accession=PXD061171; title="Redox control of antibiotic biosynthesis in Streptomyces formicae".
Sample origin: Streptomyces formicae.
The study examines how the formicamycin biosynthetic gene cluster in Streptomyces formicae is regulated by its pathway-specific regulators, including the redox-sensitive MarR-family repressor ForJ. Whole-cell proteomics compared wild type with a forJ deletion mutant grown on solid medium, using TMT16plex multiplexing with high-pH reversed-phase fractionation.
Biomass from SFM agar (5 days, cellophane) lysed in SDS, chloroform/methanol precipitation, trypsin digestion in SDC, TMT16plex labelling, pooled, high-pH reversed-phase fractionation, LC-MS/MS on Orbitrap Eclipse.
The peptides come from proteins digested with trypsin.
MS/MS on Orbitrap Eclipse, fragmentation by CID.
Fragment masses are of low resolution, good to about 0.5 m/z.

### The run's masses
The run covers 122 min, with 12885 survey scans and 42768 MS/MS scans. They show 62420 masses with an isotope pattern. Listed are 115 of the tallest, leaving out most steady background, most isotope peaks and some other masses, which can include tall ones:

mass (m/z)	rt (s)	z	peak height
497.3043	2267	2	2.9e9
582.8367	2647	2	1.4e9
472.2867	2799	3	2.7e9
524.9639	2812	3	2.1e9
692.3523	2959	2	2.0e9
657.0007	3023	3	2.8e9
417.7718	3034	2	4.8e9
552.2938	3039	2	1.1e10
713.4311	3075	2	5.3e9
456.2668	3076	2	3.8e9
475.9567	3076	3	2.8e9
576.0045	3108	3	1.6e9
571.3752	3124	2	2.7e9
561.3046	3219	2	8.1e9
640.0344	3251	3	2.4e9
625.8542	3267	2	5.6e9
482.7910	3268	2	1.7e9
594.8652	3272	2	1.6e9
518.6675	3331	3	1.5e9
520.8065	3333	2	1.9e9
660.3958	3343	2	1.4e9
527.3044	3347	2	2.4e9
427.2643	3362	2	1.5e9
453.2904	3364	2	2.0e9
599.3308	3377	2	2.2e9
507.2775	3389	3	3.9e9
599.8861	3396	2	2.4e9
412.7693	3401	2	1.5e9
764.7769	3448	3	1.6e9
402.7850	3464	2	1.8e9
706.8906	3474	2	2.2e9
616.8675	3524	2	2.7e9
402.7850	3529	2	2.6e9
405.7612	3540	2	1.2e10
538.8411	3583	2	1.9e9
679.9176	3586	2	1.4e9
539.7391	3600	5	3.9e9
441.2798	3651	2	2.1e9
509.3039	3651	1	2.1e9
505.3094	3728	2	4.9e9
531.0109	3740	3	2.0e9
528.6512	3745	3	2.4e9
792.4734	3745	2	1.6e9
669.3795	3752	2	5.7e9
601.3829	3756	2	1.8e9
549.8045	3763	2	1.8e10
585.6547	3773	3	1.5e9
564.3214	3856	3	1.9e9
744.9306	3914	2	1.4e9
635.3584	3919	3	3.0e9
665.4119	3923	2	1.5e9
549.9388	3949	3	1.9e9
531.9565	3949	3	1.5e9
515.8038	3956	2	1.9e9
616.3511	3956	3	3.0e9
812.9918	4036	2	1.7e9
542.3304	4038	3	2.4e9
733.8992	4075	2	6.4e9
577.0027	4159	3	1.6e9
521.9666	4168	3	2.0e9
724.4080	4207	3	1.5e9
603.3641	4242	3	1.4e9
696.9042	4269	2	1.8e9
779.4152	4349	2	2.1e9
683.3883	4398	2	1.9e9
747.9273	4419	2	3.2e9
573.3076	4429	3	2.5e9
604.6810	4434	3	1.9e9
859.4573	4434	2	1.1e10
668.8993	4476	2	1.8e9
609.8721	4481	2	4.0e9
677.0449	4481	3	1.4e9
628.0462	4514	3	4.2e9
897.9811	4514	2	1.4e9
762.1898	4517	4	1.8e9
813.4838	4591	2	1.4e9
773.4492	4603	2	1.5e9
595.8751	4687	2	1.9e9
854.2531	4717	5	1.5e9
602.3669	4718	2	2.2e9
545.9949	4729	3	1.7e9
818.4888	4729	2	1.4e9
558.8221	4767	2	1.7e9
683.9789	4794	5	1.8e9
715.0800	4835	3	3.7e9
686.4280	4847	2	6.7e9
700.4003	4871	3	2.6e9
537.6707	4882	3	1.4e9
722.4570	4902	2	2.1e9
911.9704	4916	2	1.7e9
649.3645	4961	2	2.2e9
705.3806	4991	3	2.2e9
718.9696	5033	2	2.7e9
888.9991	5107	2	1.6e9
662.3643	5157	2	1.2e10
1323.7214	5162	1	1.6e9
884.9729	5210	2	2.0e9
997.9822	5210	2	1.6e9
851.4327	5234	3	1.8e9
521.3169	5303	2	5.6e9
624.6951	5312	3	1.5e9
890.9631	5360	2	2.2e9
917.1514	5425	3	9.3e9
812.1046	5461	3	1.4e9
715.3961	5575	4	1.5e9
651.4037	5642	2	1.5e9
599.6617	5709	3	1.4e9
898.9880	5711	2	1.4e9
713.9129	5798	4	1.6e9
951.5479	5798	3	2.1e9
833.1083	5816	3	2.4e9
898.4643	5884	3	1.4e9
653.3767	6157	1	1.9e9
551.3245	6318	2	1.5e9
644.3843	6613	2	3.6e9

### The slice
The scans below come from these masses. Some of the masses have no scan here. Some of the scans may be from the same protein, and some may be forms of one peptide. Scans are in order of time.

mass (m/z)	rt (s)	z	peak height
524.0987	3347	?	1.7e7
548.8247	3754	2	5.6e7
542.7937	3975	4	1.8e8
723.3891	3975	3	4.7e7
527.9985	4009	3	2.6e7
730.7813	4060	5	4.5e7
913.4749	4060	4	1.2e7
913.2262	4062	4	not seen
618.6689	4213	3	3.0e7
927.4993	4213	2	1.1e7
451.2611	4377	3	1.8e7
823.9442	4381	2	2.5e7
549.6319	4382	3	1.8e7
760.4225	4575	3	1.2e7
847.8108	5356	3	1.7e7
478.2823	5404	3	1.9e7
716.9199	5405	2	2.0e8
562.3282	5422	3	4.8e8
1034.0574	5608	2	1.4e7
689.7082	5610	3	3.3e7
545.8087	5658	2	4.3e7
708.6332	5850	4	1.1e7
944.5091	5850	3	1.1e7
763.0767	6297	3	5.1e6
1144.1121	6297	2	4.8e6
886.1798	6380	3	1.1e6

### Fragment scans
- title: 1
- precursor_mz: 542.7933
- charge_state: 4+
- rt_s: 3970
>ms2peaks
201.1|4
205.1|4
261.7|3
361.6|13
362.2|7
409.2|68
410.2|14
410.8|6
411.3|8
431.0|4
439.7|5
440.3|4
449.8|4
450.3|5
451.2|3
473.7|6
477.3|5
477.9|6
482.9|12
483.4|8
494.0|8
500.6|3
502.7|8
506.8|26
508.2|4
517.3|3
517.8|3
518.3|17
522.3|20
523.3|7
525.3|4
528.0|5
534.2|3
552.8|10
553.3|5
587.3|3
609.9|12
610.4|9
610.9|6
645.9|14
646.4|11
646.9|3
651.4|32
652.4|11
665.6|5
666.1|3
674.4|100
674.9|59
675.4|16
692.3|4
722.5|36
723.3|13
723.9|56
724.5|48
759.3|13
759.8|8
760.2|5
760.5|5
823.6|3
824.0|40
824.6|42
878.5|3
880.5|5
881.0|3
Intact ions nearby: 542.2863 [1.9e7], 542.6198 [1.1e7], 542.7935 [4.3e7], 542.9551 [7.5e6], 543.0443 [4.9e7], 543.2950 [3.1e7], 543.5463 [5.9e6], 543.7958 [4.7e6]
Match: [TMTpro]-ARDEVASAWGVAELPHR [almost certain]
Source protein: NADH-quinone oxidoreductase (KY5_4713, A0A291QDF5)
Fragment ions: 409.2 (y3), 522.3 (y4), 651.4 (y5), 722.5 (y6), 878.5 (y8), 552.8 (b8(2+)), 645.9 (b9(2+)), 674.4 (b10(2+)), 723.9 (b11(2+)), 824.0 (b13(2+)), 880.5 (b14(2+)), 759.3 (b12(2+) or b4-NH3), 410.2 (y3 M+1), 523.3 (y4 M+1), 652.4 (y5 M+1), 723.3 (y6 M+1)

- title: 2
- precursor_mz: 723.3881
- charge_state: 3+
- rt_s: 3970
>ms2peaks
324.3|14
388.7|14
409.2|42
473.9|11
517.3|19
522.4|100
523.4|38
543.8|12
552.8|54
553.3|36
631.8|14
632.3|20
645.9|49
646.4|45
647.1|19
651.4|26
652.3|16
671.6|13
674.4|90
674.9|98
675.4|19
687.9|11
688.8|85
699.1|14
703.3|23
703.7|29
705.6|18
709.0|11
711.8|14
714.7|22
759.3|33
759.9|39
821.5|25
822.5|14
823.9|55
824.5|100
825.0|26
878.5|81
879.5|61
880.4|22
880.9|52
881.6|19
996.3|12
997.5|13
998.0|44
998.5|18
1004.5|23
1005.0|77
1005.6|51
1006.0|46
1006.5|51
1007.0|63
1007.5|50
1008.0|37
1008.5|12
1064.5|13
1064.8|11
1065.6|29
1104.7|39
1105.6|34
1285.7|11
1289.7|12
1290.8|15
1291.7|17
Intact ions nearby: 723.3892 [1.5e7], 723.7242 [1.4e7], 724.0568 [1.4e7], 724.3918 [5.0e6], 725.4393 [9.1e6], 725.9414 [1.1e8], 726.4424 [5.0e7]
Same neutral mass as scan 1, at another charge and at about the same time. The peaks in common include scan 1's b9(2+), b10(2+), b13(2+), b14(2+), y3, y4, y5 and y8.
Match: [TMTpro]-ARDEVASAWGVAELPHR [almost certain]
Source protein: NADH-quinone oxidoreductase (KY5_4713, A0A291QDF5)
Fragment ions: 409.2 (y3), 522.4 (y4), 651.4 (y5), 821.5 (y7), 878.5 (y8), 1064.5 (y9), 324.3 (b3(2+)), 388.7 (b4(2+)), 473.9 (b6(2+)), 517.3 (b7(2+)), 1104.7 (b8), 552.8 (b8(2+)), 1290.8 (b9), 645.9 (b9(2+)), 674.4 (b10(2+)), 759.9 (b12(2+)), 823.9 (b13(2+)), 880.9 (b14(2+)), 998.0 (b16(2+)), 543.8 (b8-H2O(2+)), 523.4 (y4 M+1), 822.5 (y7 M+1), 1105.6 (b8 M+1)

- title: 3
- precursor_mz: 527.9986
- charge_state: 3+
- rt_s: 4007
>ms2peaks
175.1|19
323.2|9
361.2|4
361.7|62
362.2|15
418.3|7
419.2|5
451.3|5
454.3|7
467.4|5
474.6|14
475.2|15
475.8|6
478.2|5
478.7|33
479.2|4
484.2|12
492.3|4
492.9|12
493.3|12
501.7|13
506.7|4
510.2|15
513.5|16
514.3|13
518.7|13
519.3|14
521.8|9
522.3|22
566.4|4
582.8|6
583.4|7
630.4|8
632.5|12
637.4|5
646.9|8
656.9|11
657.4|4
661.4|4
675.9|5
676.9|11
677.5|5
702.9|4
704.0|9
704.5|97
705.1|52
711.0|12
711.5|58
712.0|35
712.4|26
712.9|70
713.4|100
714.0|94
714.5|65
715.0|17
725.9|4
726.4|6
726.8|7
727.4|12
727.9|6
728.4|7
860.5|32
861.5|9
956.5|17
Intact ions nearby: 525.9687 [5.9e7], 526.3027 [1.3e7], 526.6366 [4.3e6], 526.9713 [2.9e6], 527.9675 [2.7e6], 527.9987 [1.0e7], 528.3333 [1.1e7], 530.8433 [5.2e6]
Match: [TMTpro]-ITLIDK[TMTpro]DR [almost certain]
Source protein: citrate synthase (unknown stereospecificity) (KY5_5965c, A0A291QHR0)
Fragment ions: 175.1 (y1), 361.7 (y3(2+)), 582.8 (y7(2+)), 418.3 (b1), 519.3 (b2), 632.5 (b3), 860.5 (b5), 646.9 (b6(2+)), 704.5 (b7(2+)), 522.3 (p-H2O(3+)), 861.5 (b5 M+1)

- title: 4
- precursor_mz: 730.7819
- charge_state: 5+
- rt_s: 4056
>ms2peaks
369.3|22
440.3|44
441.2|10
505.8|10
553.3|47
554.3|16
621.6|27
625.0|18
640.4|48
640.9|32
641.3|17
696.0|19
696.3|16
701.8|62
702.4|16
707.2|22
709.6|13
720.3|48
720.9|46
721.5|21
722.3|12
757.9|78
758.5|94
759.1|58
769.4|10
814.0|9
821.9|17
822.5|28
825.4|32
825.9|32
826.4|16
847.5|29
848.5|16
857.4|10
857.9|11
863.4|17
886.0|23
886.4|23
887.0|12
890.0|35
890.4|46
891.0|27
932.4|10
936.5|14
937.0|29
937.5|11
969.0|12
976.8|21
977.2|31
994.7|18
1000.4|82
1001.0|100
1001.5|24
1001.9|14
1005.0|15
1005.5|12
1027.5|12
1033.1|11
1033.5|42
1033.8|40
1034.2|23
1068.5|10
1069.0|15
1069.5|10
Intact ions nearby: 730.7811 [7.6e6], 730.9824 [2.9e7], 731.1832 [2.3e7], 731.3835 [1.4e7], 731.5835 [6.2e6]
Match: [TMTpro]-LGAWDGPHATEPLETGAQPPRPASGEAVLAGHR [almost certain]
Source protein: NADH-quinone oxidoreductase (KY5_4713, A0A291QDF5)
Fragment ions: 369.3 (y3), 440.3 (y4), 553.3 (y5), 709.6 (y14(2+)), 757.9 (y15(2+)), 821.9 (y16(2+)), 857.4 (y17(2+)), 886.0 (y18(2+)), 936.5 (y19(2+)), 1001.0 (y20(2+)), 847.5 (b5), 720.3 (b11(2+)), 825.4 (b13(2+)), 890.0 (b14(2+)), 969.0 (b16(2+)), 1068.5 (b18(2+)), 1000.4 (b27(3+)), 1033.5 (b28(3+)), 441.2 (y4 M+1), 554.3 (y5 M+1), 848.5 (b5 M+1)

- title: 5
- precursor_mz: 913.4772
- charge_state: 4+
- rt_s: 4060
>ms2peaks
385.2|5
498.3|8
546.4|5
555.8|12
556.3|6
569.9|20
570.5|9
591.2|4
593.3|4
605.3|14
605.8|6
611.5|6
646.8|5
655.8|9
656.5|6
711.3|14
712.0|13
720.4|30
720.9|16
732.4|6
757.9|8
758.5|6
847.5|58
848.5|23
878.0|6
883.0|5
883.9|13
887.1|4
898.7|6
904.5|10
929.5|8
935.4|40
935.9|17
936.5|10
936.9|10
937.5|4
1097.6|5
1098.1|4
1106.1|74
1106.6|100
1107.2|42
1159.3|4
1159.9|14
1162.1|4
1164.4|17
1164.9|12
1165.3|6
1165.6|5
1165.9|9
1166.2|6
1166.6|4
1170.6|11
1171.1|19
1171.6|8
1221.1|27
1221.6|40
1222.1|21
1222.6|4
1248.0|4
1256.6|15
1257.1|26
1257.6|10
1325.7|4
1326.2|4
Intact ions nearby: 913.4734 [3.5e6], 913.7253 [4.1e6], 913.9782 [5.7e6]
Match: [TMTpro]-LGAWDGPHATEPLETGAQPPRPASGEAVLAGHR isolated at M+1 [almost certain]
Source protein: NADH-quinone oxidoreductase (KY5_4713, A0A291QDF5)
Fragment ions: 1164.4 (y12), 757.9 (y15(2+)), 1106.1 (y22(2+)), 1171.1 (y23(2+)), 1221.6 (y24(2+)), 1257.1 (y25(2+)), 883.9 (y26(3+)), 935.4 (y28(3+)), 546.4 (b3), 732.4 (b4), 847.5 (b5), 904.5 (b6), 569.9 (b8(2+)), 605.3 (b9(2+)), 655.8 (b10(2+)), 720.4 (b11(2+)), 848.5 (b5 M+1)

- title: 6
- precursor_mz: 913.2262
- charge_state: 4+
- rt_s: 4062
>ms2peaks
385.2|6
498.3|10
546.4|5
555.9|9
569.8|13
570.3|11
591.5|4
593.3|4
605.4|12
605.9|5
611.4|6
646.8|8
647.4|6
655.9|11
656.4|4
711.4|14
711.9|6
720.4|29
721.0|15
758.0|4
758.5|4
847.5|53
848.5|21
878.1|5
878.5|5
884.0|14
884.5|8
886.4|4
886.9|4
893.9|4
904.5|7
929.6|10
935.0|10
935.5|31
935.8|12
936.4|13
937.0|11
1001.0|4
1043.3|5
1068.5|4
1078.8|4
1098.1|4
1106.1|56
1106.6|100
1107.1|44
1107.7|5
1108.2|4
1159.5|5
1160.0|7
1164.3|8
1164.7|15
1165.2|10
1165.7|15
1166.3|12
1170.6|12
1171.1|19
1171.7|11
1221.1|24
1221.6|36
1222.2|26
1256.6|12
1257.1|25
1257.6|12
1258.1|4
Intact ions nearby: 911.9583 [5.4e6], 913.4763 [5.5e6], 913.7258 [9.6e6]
The same neutral mass as scan 4, in a different charge state and at about the same time. The peaks in common include that scan's b5, b11(2+), b18(2+), y15(2+) and y20(2+).
Match: [TMTpro]-LGAWDGPHATEPLETGAQPPRPASGEAVLAGHR [almost certain]
Source protein: NADH-quinone oxidoreductase (KY5_4713, A0A291QDF5)
Fragment ions: 1164.7 (y12), 758.0 (y15(2+)), 1001.0 (y20(2+)), 1106.6 (y22(2+)), 1170.6 (y23(2+)), 1221.6 (y24(2+)), 1257.1 (y25(2+)), 884.0 (y26(3+)), 935.5 (y28(3+)), 546.4 (b3), 847.5 (b5), 904.5 (b6), 569.8 (b8(2+)), 605.4 (b9(2+)), 655.9 (b10(2+)), 720.4 (b11(2+)), 1068.5 (b18(2+)), 1165.7 (b20(2+)), 848.5 (b5 M+1)

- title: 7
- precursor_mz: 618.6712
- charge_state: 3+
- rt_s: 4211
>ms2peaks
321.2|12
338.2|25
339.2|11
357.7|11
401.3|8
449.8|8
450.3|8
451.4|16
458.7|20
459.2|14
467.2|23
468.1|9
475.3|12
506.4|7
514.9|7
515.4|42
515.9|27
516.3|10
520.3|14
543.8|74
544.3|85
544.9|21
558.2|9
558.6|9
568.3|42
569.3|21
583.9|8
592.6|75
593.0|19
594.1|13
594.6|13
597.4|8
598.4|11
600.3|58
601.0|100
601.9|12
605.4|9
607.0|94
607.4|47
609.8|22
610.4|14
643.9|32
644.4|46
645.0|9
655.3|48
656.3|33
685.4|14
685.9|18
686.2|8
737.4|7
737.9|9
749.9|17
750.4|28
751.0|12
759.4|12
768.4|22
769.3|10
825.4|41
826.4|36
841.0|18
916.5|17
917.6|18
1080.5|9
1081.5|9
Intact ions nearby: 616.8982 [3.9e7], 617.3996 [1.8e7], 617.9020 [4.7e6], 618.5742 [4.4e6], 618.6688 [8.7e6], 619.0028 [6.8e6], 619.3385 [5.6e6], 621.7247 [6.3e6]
Match: [TMTpro]-VAPAASDLGLSTEYR [almost certain]
Source protein: Beta-galactosidase (KY5_6360c, A0A291QIJ0)
Fragment ions: 338.2 (y2), 467.2 (y3), 568.3 (y4), 655.3 (y5), 768.4 (y6), 825.4 (y7), 475.3 (b2), 916.5 (b7), 458.7 (b7(2+)), 515.4 (b8(2+)), 543.8 (b9(2+)), 600.3 (b10(2+)), 643.9 (b11(2+)), 321.2 (y2-NH3), 449.8 (b7-H2O(2+)), 506.4 (b8-H2O(2+)), 685.4 (b12-H2O(2+)), 749.9 (b13-H2O(2+)), 468.1 (y3 M+1), 569.3 (y4 M+1), 769.3 (y6 M+1)

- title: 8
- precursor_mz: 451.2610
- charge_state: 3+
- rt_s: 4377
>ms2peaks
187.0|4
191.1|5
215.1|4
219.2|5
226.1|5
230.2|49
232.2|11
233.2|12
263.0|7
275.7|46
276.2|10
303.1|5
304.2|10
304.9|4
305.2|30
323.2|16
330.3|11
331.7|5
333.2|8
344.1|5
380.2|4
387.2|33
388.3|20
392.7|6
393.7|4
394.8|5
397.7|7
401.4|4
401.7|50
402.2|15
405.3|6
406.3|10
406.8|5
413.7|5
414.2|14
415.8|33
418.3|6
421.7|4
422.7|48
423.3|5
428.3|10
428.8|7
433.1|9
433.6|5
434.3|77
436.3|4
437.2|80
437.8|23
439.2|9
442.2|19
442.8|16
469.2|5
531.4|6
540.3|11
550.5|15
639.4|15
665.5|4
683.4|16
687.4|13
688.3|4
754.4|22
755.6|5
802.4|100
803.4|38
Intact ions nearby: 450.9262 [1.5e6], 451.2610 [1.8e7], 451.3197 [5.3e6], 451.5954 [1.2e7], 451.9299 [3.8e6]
Match: unidentified

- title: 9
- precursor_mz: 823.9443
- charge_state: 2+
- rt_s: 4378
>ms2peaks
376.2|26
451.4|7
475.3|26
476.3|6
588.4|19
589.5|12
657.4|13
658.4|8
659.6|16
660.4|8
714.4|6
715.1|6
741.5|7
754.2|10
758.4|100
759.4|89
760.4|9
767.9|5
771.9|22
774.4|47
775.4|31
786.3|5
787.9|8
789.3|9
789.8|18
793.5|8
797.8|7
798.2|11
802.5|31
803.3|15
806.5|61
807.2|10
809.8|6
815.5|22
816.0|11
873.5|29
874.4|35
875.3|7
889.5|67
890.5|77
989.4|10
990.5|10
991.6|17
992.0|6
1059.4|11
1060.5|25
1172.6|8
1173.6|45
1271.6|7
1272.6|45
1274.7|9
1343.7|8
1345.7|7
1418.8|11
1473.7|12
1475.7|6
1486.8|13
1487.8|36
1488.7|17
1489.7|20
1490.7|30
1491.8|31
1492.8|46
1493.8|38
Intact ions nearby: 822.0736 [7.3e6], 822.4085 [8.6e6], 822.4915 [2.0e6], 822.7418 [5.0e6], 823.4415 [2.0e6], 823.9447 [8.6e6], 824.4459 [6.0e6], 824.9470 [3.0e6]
Match: [TMTpro]-AVLADDTPWAQR [almost certain]
Source protein: Beta-galactosidase (KY5_6360c, A0A291QIJ0)
Fragment ions: 657.4 (y5), 758.4 (y6), 873.5 (y7), 1059.4 (y9), 1172.6 (y10), 1271.6 (y11), 376.2 (b1), 475.3 (b2), 588.4 (b3), 659.6 (b4), 774.4 (b5), 889.5 (b6), 741.5 (y6-NH3), 476.3 (b2 M+1), 660.4 (b4 M+1)

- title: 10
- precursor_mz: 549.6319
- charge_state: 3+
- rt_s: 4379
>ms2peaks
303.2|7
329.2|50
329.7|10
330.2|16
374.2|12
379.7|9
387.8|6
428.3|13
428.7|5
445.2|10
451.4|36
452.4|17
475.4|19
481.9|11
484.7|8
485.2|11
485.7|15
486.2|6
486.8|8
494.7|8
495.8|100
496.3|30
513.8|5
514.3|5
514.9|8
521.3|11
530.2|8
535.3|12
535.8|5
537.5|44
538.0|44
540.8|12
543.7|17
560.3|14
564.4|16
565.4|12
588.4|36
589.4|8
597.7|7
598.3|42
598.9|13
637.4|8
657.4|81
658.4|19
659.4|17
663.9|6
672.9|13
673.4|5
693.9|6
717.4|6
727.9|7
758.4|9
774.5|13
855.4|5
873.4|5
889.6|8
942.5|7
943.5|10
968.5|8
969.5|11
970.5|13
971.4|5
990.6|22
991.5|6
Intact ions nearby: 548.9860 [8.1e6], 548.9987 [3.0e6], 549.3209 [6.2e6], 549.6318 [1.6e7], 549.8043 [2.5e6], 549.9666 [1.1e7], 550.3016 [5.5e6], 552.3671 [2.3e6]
The same neutral mass as scan 9, in a different charge state and at about the same time. Shared peaks include that scan's b2, b3, b5, b6, y5, y6 and y7.
Match: [TMTpro]-AVLADDTPWAQR [almost certain]
Source protein: Beta-galactosidase (KY5_6360c, A0A291QIJ0)
Fragment ions: 303.2 (y2), 374.2 (y3), 560.3 (y4), 657.4 (y5), 329.2 (y5(2+)), 758.4 (y6), 379.7 (y6(2+)), 873.4 (y7), 494.7 (y8(2+)), 530.2 (y9(2+)), 475.4 (b2), 588.4 (b3), 774.5 (b5), 889.6 (b6), 445.2 (b6(2+)), 990.6 (b7), 495.8 (b7(2+)), 637.4 (b9(2+)), 672.9 (b10(2+)), 428.3 (y7-H2O(2+)), 970.5 (y8-H2O), 521.3 (y9-H2O(2+)), 663.9 (b10-H2O(2+)), 543.7 (p-H2O(3+)), 589.4 (b3 M+1), 658.4 (y5 M+1), 991.5 (b7 M+1)

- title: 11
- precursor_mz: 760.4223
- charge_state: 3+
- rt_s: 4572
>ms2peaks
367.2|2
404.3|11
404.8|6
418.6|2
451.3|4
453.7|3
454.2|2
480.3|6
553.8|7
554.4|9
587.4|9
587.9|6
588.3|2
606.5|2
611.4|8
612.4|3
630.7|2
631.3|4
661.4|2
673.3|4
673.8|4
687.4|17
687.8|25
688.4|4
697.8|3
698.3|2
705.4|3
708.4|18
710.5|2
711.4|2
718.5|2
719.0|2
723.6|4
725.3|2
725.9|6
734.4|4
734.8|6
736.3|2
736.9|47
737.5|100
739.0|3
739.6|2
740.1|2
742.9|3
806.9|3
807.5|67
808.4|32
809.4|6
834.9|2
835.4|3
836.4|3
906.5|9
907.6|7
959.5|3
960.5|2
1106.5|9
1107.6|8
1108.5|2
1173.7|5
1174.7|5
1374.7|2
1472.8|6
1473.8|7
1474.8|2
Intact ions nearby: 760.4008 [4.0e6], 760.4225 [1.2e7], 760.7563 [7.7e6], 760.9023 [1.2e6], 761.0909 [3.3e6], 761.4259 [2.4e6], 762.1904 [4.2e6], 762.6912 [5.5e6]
Match: [TMTpro]-HM[Oxidation]LEQFPGIVPVC[Carbamidomethyl]K[TMTpro] [almost certain]
Source protein: Alanine racemase N-terminal domain-containing protein (KY5_4040, A0A291QBW1)
Fragment ions: 451.3 (y1), 611.4 (y2), 710.5 (y3), 807.5 (y4), 404.3 (y4(2+)), 906.5 (y5), 1173.7 (y8), 587.4 (y8(2+)), 959.5 (b5), 480.3 (b5(2+)), 1106.5 (b6), 553.8 (b6(2+)), 630.7 (b8(2+)), 687.8 (b9(2+)), 1472.8 (b10), 736.9 (b10(2+)), 612.4 (y2 M+1), 808.4 (y4 M+1), 1473.8 (b10 M+1)

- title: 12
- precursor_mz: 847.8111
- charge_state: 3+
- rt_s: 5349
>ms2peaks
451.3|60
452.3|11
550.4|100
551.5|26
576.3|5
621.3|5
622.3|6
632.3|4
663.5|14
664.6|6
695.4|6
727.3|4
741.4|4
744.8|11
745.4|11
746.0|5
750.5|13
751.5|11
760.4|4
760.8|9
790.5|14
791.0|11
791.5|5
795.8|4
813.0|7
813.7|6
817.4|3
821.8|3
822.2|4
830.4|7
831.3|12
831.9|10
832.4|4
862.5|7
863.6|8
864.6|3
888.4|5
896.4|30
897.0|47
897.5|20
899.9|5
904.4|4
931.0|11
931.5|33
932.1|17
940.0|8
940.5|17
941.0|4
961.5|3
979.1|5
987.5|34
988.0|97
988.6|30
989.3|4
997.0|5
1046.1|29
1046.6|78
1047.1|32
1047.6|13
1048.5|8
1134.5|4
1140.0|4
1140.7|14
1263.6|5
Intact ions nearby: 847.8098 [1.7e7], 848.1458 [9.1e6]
Match: [TMTpro]-TGLSGAANASEGC[Carbamidomethyl]VVLSLVK[TMTpro] [almost certain]
Source protein: Glycolate dehydrogenase, subunit GlcD (KY5_3065c, A0A291Q9D2)
Fragment ions: 451.3 (y1), 550.4 (y2), 663.5 (y3), 750.5 (y4), 863.6 (y5), 576.3 (b3), 862.5 (b7), 1263.6 (b11), 632.3 (b11(2+)), 790.5 (b14(2+)), 897.0 (b16(2+)), 1046.6 (b19(2+)), 987.5 (b18-H2O(2+)), 931.0 (b17-H2O(2+) or y16-H2O(2+)), 940.0 (b17(2+) or y16(2+)), 452.3 (y1 M+1), 551.5 (y2 M+1), 664.6 (y3 M+1), 864.6 (y5 M+1)

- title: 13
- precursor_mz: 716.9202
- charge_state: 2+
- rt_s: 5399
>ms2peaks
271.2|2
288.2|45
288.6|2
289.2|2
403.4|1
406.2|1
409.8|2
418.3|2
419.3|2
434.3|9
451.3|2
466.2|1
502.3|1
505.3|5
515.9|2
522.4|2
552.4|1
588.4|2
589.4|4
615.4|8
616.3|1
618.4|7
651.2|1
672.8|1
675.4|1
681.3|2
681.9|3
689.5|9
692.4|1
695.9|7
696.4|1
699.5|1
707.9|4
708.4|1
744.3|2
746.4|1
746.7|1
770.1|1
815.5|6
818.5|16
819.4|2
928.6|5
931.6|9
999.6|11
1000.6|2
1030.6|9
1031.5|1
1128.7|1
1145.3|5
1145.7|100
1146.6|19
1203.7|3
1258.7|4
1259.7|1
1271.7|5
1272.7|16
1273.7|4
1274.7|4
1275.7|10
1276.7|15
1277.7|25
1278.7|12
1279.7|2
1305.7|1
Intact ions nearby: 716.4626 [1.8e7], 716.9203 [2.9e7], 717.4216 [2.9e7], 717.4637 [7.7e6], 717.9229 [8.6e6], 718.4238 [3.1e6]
Match: [TMTpro]-EALAELVDLR [almost certain]
Source protein: Butyryl-CoA dehydrogenase (KY5_0786c, A0A291Q2W0)
Fragment ions: 288.2 (y2), 502.3 (y4), 615.4 (y5), 815.5 (y7), 928.6 (y8), 999.6 (y9), 434.3 (b1), 505.3 (b2), 618.4 (b3), 689.5 (b4), 818.5 (b5), 931.6 (b6), 1030.6 (b7), 1145.7 (b8), 1258.7 (b9), 707.9 (p-H2O(2+)), 616.3 (y5 M+1), 819.4 (b5 M+1), 1000.6 (y9 M+1), 1031.5 (b7 M+1), 1146.6 (b8 M+1), 1259.7 (b9 M+1)

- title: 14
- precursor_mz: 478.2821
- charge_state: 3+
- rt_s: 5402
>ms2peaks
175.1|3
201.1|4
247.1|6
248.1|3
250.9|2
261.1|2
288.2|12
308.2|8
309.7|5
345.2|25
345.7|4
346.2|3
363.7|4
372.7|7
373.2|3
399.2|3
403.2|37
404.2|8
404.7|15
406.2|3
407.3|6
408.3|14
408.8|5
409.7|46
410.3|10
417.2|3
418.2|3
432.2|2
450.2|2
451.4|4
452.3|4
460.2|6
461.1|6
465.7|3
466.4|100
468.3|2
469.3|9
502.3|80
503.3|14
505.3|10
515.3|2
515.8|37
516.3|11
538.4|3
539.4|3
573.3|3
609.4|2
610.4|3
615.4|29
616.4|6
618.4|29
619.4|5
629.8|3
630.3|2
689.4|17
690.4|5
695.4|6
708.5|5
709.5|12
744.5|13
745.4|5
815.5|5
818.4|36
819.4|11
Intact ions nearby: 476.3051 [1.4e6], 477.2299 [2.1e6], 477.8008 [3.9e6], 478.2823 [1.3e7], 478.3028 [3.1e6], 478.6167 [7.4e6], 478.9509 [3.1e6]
The same neutral mass as scan 13, in a different charge state and at about the same time. Recurring here: that scan's b2, b3, b4, b5, y2, y4, y5 and y7.
Match: [TMTpro]-EALAELVDLR [almost certain]
Source protein: Butyryl-CoA dehydrogenase (KY5_0786c, A0A291Q2W0)
Fragment ions: 175.1 (y1), 288.2 (y2), 403.2 (y3), 502.3 (y4), 615.4 (y5), 308.2 (y5(2+)), 744.5 (y6), 815.5 (y7), 408.3 (y7(2+)), 505.3 (b2), 618.4 (b3), 689.4 (b4), 345.2 (b4(2+)), 818.4 (b5), 409.7 (b5(2+)), 466.4 (b6(2+)), 515.8 (b7(2+)), 573.3 (b8(2+)), 404.2 (y3 M+1), 503.3 (y4 M+1), 616.4 (y5 M+1), 619.4 (b3 M+1), 690.4 (b4 M+1), 745.4 (y6 M+1), 819.4 (b5 M+1)

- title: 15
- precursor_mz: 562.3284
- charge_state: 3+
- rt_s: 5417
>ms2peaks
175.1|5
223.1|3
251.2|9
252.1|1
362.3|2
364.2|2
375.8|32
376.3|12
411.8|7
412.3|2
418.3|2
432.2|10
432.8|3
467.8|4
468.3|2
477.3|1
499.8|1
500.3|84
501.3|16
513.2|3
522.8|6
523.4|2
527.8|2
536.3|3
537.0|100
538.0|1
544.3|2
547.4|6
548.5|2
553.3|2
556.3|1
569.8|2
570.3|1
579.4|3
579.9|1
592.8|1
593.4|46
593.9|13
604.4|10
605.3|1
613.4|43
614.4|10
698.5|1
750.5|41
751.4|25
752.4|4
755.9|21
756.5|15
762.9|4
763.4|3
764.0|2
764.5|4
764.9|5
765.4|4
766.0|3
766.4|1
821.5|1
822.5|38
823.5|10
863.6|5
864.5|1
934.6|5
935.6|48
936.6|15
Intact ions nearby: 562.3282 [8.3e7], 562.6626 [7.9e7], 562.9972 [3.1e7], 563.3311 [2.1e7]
Match: [TMTpro]-LEGFAIHLPLDR [more likely than not] or [TMTpro]-LEGFALHLPLDR [less likely]
I/L variants: identical fragment masses.
Source protein: Alanine racemase N-terminal domain-containing protein (KY5_4040, A0A291QBW1)
Fragment ions for the first candidate: 175.1 (y1), 500.3 (y4), 613.4 (y5), 750.5 (y6), 375.8 (y6(2+)), 863.6 (y7), 432.2 (y7(2+)), 934.6 (y8), 467.8 (y8(2+)), 569.8 (y10(2+)), 547.4 (b2), 604.4 (b3), 822.5 (b5), 935.6 (b6), 537.0 (b7(2+)), 593.4 (b8(2+)), 755.9 (b11(2+)), 501.3 (y4 M+1), 548.5 (b2 M+1), 605.3 (b3 M+1), 614.4 (y5 M+1), 823.5 (b5 M+1), 864.5 (y7 M+1), 936.6 (b6 M+1)

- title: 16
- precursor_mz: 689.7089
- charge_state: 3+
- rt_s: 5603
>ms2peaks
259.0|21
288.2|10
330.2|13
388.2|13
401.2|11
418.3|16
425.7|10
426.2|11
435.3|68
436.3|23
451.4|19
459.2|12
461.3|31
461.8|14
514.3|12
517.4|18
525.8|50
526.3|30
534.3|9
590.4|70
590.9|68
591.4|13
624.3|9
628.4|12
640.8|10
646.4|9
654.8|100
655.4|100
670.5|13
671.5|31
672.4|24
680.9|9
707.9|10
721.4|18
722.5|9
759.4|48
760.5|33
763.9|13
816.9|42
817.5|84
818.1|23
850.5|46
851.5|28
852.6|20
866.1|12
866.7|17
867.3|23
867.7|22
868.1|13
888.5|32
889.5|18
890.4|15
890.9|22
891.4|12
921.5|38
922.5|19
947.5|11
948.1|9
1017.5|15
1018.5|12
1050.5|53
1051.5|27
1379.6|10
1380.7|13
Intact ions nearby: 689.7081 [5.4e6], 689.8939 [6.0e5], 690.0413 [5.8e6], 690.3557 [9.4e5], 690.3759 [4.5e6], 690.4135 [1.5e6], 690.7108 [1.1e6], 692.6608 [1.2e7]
Match: [TMTpro]-LVGFEAEEEAPGVFLR [almost certain]
Source protein: NADH-quinone oxidoreductase (KY5_4713, A0A291QDF5)
Fragment ions: 288.2 (y2), 435.3 (y3), 534.3 (y4), 759.4 (y7), 888.5 (y8), 1017.5 (y9), 418.3 (b1), 517.4 (b2), 721.4 (b4), 850.5 (b5), 921.5 (b6), 461.3 (b6(2+)), 1050.5 (b7), 525.8 (b7(2+)), 590.4 (b8(2+)), 654.8 (b9(2+)), 1379.6 (b10), 816.9 (b13(2+)), 947.5 (b15(2+)), 670.5 (y6-H2O), 436.3 (y3 M+1), 722.5 (b4 M+1), 851.5 (b5 M+1), 889.5 (y8 M+1), 922.5 (b6 M+1), 1018.5 (y9 M+1), 1051.5 (b7 M+1)

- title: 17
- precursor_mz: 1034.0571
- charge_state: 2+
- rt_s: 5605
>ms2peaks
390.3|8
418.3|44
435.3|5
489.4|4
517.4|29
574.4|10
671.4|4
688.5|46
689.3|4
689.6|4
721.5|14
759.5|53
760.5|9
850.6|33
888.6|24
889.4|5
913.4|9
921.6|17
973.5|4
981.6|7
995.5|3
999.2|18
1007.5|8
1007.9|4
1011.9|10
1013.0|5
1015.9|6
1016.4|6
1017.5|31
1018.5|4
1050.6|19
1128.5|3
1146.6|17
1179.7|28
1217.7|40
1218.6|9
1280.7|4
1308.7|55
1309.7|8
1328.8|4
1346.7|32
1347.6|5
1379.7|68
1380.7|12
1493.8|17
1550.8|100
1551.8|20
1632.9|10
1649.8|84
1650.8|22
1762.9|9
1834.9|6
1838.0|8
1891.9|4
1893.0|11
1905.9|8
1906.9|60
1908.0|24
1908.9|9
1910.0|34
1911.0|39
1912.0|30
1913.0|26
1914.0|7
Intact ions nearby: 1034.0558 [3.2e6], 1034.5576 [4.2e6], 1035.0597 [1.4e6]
Same neutral mass as scan 16, at another charge and at about the same time. Shared peaks include that scan's b5, b6, b7, b10, y3, y7, y8 and y9.
Match: [TMTpro]-LVGFEAEEEAPGVFLR [almost certain]
Source protein: NADH-quinone oxidoreductase (KY5_4713, A0A291QDF5)
Fragment ions: 435.3 (y3), 688.5 (y6), 759.5 (y7), 888.6 (y8), 1017.5 (y9), 1146.6 (y10), 1217.7 (y11), 1346.7 (y12), 1493.8 (y13), 1550.8 (y14), 1649.8 (y15), 418.3 (b1), 517.4 (b2), 721.5 (b4), 850.6 (b5), 921.6 (b6), 1050.6 (b7), 1179.7 (b8), 1308.7 (b9), 1379.7 (b10), 1632.9 (b13), 1893.0 (b15), 671.4 (y6-NH3), 1128.5 (y10-H2O), 1328.8 (y12-H2O), 1762.9 (b14-NH3), 390.3 (a1), 489.4 (a2), 1280.7 (a9), 574.4 (b3 or y5-NH3), 689.3 (y6 M+1), 760.5 (y7 M+1), 889.4 (y8 M+1), 1018.5 (y9 M+1), 1218.6 (y11 M+1), 1309.7 (b9 M+1), 1347.6 (y12 M+1), 1380.7 (b10 M+1), 1551.8 (y14 M+1), 1650.8 (y15 M+1)

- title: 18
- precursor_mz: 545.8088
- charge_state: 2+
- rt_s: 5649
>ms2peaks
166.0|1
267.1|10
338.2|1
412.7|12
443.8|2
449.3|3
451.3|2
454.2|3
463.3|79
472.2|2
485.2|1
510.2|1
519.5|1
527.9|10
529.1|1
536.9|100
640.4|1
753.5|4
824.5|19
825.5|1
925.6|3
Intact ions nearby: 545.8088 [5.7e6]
Match: [TMTpro]-TFSLATF [almost certain]
Source protein: NADH-quinone oxidoreductase (KY5_4713, A0A291QDF5)
Fragment ions: 267.1 (y2), 338.2 (y3), 451.3 (y4), 640.4 (b3), 753.5 (b4), 824.5 (b5), 925.6 (b6), 536.9 (p-H2O(2+)), 825.5 (b5 M+1)

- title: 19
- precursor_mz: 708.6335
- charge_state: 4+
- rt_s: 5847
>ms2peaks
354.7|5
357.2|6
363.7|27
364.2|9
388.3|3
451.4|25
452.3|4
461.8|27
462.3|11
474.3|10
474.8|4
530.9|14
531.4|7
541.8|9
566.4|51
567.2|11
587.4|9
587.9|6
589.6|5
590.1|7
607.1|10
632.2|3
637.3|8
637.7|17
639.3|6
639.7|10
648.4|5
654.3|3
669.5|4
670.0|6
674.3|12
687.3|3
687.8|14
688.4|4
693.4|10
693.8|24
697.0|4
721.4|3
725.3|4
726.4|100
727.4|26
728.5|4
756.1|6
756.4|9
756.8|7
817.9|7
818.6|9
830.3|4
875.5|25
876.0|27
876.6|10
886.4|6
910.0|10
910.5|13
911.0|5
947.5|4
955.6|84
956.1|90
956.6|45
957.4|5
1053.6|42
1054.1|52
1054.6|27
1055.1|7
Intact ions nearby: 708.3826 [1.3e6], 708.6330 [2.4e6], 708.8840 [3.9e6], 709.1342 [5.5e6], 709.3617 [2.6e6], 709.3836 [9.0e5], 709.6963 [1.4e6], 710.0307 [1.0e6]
Match: [TMTpro]-GVMELLLINHPLDC[Carbamidomethyl]PVC[Carbamidomethyl]DK[TMTpro] [almost certain]
Source protein: NADH-quinone oxidoreductase (KY5_4713, A0A291QDF5)
Fragment ions: 451.4 (y1), 566.4 (y2), 726.4 (y3), 363.7 (y3(2+)), 461.8 (y5(2+)), 541.8 (y6(2+)), 721.4 (b4), 947.5 (b6), 875.5 (b13(2+)), 955.6 (b14(2+)), 1053.6 (b16(2+)), 452.3 (y1 M+1), 567.2 (y2 M+1), 727.4 (y3 M+1)

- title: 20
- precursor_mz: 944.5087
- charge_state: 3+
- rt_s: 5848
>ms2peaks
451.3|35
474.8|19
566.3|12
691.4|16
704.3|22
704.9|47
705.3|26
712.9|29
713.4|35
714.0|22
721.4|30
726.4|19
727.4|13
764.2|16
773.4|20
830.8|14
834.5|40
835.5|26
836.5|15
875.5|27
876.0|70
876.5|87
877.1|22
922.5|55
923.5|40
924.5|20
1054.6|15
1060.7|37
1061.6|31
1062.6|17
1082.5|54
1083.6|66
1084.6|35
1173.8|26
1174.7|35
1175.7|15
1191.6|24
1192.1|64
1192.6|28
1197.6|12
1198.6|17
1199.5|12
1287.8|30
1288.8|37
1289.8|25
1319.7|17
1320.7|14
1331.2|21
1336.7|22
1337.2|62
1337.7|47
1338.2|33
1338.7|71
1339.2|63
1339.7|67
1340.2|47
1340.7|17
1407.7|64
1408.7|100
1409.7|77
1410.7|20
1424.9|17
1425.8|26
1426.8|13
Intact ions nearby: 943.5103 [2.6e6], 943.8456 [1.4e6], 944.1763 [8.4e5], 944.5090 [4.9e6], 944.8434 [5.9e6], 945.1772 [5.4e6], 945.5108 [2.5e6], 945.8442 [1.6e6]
Same neutral mass as scan 19, in a different charge state and at about the same time. The peaks in common include that scan's b4, b13(2+), y1, y2 and y3.
Match: [TMTpro]-GVMELLLINHPLDC[Carbamidomethyl]PVC[Carbamidomethyl]DK[TMTpro] [almost certain]
Source protein: NADH-quinone oxidoreductase (KY5_4713, A0A291QDF5)
Fragment ions: 451.3 (y1), 566.3 (y2), 726.4 (y3), 922.5 (y5), 1082.5 (y6), 1197.6 (y7), 1407.7 (y9), 773.4 (y10(2+)), 721.4 (b4), 834.5 (b5), 1060.7 (b7), 1173.8 (b8), 1287.8 (b9), 1424.9 (b10), 713.4 (b10(2+)), 876.0 (b13(2+)), 835.5 (b5 M+1), 923.5 (y5 M+1), 1061.6 (b7 M+1)

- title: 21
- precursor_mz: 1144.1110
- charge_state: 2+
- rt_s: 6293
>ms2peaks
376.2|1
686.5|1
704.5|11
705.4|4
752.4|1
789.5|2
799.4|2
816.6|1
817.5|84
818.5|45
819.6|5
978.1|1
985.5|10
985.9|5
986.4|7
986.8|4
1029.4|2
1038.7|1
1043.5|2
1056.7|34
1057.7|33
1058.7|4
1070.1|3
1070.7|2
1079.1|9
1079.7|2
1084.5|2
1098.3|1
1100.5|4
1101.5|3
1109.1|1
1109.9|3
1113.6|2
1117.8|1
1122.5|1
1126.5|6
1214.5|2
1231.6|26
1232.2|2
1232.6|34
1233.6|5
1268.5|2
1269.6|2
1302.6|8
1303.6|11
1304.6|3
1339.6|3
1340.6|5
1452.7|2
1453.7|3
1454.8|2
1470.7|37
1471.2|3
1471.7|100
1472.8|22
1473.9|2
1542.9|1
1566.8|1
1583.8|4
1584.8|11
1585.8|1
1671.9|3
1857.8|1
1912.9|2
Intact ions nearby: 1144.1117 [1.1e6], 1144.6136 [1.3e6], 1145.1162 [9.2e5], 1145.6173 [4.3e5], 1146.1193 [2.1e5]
Match: [TMTpro]-AGGTLLPAAPGTETEWLDAL [highly likely]
Source protein: NADH-quinone oxidoreductase (KY5_4713, A0A291QDF5)
Fragment ions: 1231.6 (y11), 1302.6 (y12), 1470.7 (y14), 1583.8 (y15), 704.5 (b5), 817.5 (b6), 985.5 (b8), 1056.7 (b9), 1452.7 (y14-H2O), 686.5 (b5-H2O), 799.4 (b6-H2O), 705.4 (b5 M+1), 818.5 (b6 M+1)

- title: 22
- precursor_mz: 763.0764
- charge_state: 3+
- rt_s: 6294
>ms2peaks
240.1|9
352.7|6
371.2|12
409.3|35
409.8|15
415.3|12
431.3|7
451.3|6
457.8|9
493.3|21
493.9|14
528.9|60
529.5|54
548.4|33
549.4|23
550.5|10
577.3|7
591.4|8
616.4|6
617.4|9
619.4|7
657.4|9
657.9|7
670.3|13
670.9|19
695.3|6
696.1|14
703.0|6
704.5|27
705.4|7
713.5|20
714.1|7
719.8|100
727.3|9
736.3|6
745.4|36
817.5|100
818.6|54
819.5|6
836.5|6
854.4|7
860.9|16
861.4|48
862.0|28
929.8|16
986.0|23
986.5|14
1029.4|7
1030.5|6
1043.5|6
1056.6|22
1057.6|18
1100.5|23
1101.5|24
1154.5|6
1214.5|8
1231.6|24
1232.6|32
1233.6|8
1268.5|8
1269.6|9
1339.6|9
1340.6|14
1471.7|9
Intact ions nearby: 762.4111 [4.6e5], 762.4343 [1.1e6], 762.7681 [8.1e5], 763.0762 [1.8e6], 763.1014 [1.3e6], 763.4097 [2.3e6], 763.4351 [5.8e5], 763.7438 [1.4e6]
Same neutral mass as scan 21, in a different charge state and at about the same time. The peaks in common include that scan's b5, b6, b9 and y11.
Match: [TMTpro]-AGGTLLPAAPGTETEWLDAL [highly likely]
Source protein: NADH-quinone oxidoreductase (KY5_4713, A0A291QDF5)
Fragment ions: 431.3 (y4), 617.4 (y5), 1231.6 (y11), 591.4 (b4), 704.5 (b5), 352.7 (b5(2+)), 817.5 (b6), 409.3 (b6(2+)), 457.8 (b7(2+)), 493.3 (b8(2+)), 1056.6 (b9), 528.9 (b9(2+)), 577.3 (b10(2+)), 986.0 (b17(2+)), 415.3 (b2-H2O), 705.4 (b5 M+1), 818.6 (b6 M+1), 1057.6 (b9 M+1)

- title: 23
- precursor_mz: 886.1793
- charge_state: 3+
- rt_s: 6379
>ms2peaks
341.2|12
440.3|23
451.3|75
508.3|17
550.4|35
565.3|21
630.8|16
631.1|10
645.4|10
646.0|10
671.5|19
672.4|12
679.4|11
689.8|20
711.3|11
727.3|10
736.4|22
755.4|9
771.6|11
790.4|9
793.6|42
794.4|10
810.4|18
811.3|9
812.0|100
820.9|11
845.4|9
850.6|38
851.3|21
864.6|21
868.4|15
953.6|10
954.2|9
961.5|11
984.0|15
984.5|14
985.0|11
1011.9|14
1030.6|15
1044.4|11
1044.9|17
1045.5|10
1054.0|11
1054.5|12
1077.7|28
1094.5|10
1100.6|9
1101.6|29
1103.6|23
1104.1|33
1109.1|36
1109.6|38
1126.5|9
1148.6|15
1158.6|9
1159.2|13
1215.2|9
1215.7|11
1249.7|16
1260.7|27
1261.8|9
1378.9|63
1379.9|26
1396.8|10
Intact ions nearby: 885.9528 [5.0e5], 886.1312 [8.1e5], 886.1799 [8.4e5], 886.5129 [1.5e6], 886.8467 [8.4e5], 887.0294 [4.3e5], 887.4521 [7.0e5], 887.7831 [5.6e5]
Match: GVAIVPTLVNIATFPDLAAGGEVK[TMTpro] [almost certain]
Source protein: Aminopeptidase YpdF (MP-, MA-, MS-, AP-, NP-specific) (KY5_1775c, A0A291Q5N2)
Fragment ions: 451.3 (y1), 550.4 (y2), 679.4 (y3), 736.4 (y4), 793.6 (y5), 864.6 (y6), 1260.7 (y10), 631.1 (y10(2+)), 790.4 (y13(2+)), 953.6 (y16(2+)), 1109.6 (y19(2+)), 1159.2 (y20(2+)), 1215.7 (y21(2+)), 341.2 (b4), 440.3 (b5), 850.6 (b9), 1077.7 (b11), 1148.6 (b12), 1249.7 (b13), 1396.8 (b14), 961.5 (b20(2+)), 1054.0 (b22(2+)), 1104.1 (b23(2+)), 1378.9 (b14-H2O), 794.4 (y5 M+1), 1261.8 (y10 M+1), 1379.9 (b14-H2O M+1)

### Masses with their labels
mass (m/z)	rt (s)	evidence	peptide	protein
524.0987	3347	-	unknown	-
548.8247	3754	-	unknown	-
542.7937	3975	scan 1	[TMTpro]-ARDEVASAWGVAELPHR	NADH-quinone oxidoreductase (A0A291QDF5)
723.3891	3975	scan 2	[TMTpro]-ARDEVASAWGVAELPHR	NADH-quinone oxidoreductase (A0A291QDF5)
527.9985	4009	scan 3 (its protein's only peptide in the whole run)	[TMTpro]-ITLIDK[TMTpro]DR	citrate synthase (unknown stereospecificity) (A0A291QHR0) (rests on one peptide)
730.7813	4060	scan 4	[TMTpro]-LGAWDGPHATEPLETGAQPPRPASGEAVLAGHR	NADH-quinone oxidoreductase (A0A291QDF5)
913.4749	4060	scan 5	[TMTpro]-LGAWDGPHATEPLETGAQPPRPASGEAVLAGHR isolated at M+1	NADH-quinone oxidoreductase (A0A291QDF5)
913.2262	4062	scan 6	[TMTpro]-LGAWDGPHATEPLETGAQPPRPASGEAVLAGHR	NADH-quinone oxidoreductase (A0A291QDF5)
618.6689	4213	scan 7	[TMTpro]-VAPAASDLGLSTEYR	Beta-galactosidase (A0A291QIJ0)
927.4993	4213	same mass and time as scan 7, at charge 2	[TMTpro]-VAPAASDLGLSTEYR	Beta-galactosidase (A0A291QIJ0)
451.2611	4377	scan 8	unknown	-
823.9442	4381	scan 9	[TMTpro]-AVLADDTPWAQR	Beta-galactosidase (A0A291QIJ0)
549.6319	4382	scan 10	[TMTpro]-AVLADDTPWAQR	Beta-galactosidase (A0A291QIJ0)
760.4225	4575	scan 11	[TMTpro]-HM[Oxidation]LEQFPGIVPVC[Carbamidomethyl]K[TMTpro]	Alanine racemase N-terminal domain-containing protein (A0A291QBW1)
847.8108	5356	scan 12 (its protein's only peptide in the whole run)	[TMTpro]-TGLSGAANASEGC[Carbamidomethyl]VVLSLVK[TMTpro]	Glycolate dehydrogenase, subunit GlcD (A0A291Q9D2) (rests on one peptide)
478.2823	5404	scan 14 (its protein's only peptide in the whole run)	[TMTpro]-EALAELVDLR	Butyryl-CoA dehydrogenase (A0A291Q2W0) (rests on one peptide)
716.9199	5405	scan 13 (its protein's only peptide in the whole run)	[TMTpro]-EALAELVDLR	Butyryl-CoA dehydrogenase (A0A291Q2W0) (rests on one peptide)
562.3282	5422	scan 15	[TMTpro]-LEGFAIHLPLDR (I or L uncertain)	Alanine racemase N-terminal domain-containing protein (A0A291QBW1)
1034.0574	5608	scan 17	[TMTpro]-LVGFEAEEEAPGVFLR	NADH-quinone oxidoreductase (A0A291QDF5)
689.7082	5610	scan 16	[TMTpro]-LVGFEAEEEAPGVFLR	NADH-quinone oxidoreductase (A0A291QDF5)
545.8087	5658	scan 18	[TMTpro]-TFSLATF	NADH-quinone oxidoreductase (A0A291QDF5)
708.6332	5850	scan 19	[TMTpro]-GVMELLLINHPLDC[Carbamidomethyl]PVC[Carbamidomethyl]DK[TMTpro]	NADH-quinone oxidoreductase (A0A291QDF5)
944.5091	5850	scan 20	[TMTpro]-GVMELLLINHPLDC[Carbamidomethyl]PVC[Carbamidomethyl]DK[TMTpro]	NADH-quinone oxidoreductase (A0A291QDF5)
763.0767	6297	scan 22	[TMTpro]-AGGTLLPAAPGTETEWLDAL	NADH-quinone oxidoreductase (A0A291QDF5)
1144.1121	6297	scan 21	[TMTpro]-AGGTLLPAAPGTETEWLDAL	NADH-quinone oxidoreductase (A0A291QDF5)
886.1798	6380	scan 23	GVAIVPTLVNIATFPDLAAGGEVK[TMTpro]	Aminopeptidase YpdF (MP-, MA-, MS-, AP-, NP-specific) (A0A291Q5N2)

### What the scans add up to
- Scans 1, 2, 4, 5, 6, 16, 17, 18, 19, 20, 21 and 22: 6 peptides of NADH-quinone oxidoreductase (KY5_4713, A0A291QDF5). These scans cover residues 108-126, 406-421, 433-439, 447-466, 550-566 and 699-731 of its 837 residues.
- Scans 7, 9 and 10: 2 peptides of Beta-galactosidase (KY5_6360c, A0A291QIJ0). These scans cover residues 651-662 and 773-787 of its 958 residues.
- Scans 11 and 15: 2 peptides of Alanine racemase N-terminal domain-containing protein (KY5_4040, A0A291QBW1). These scans cover residues 18-31 and 140-151 of its 343 residues.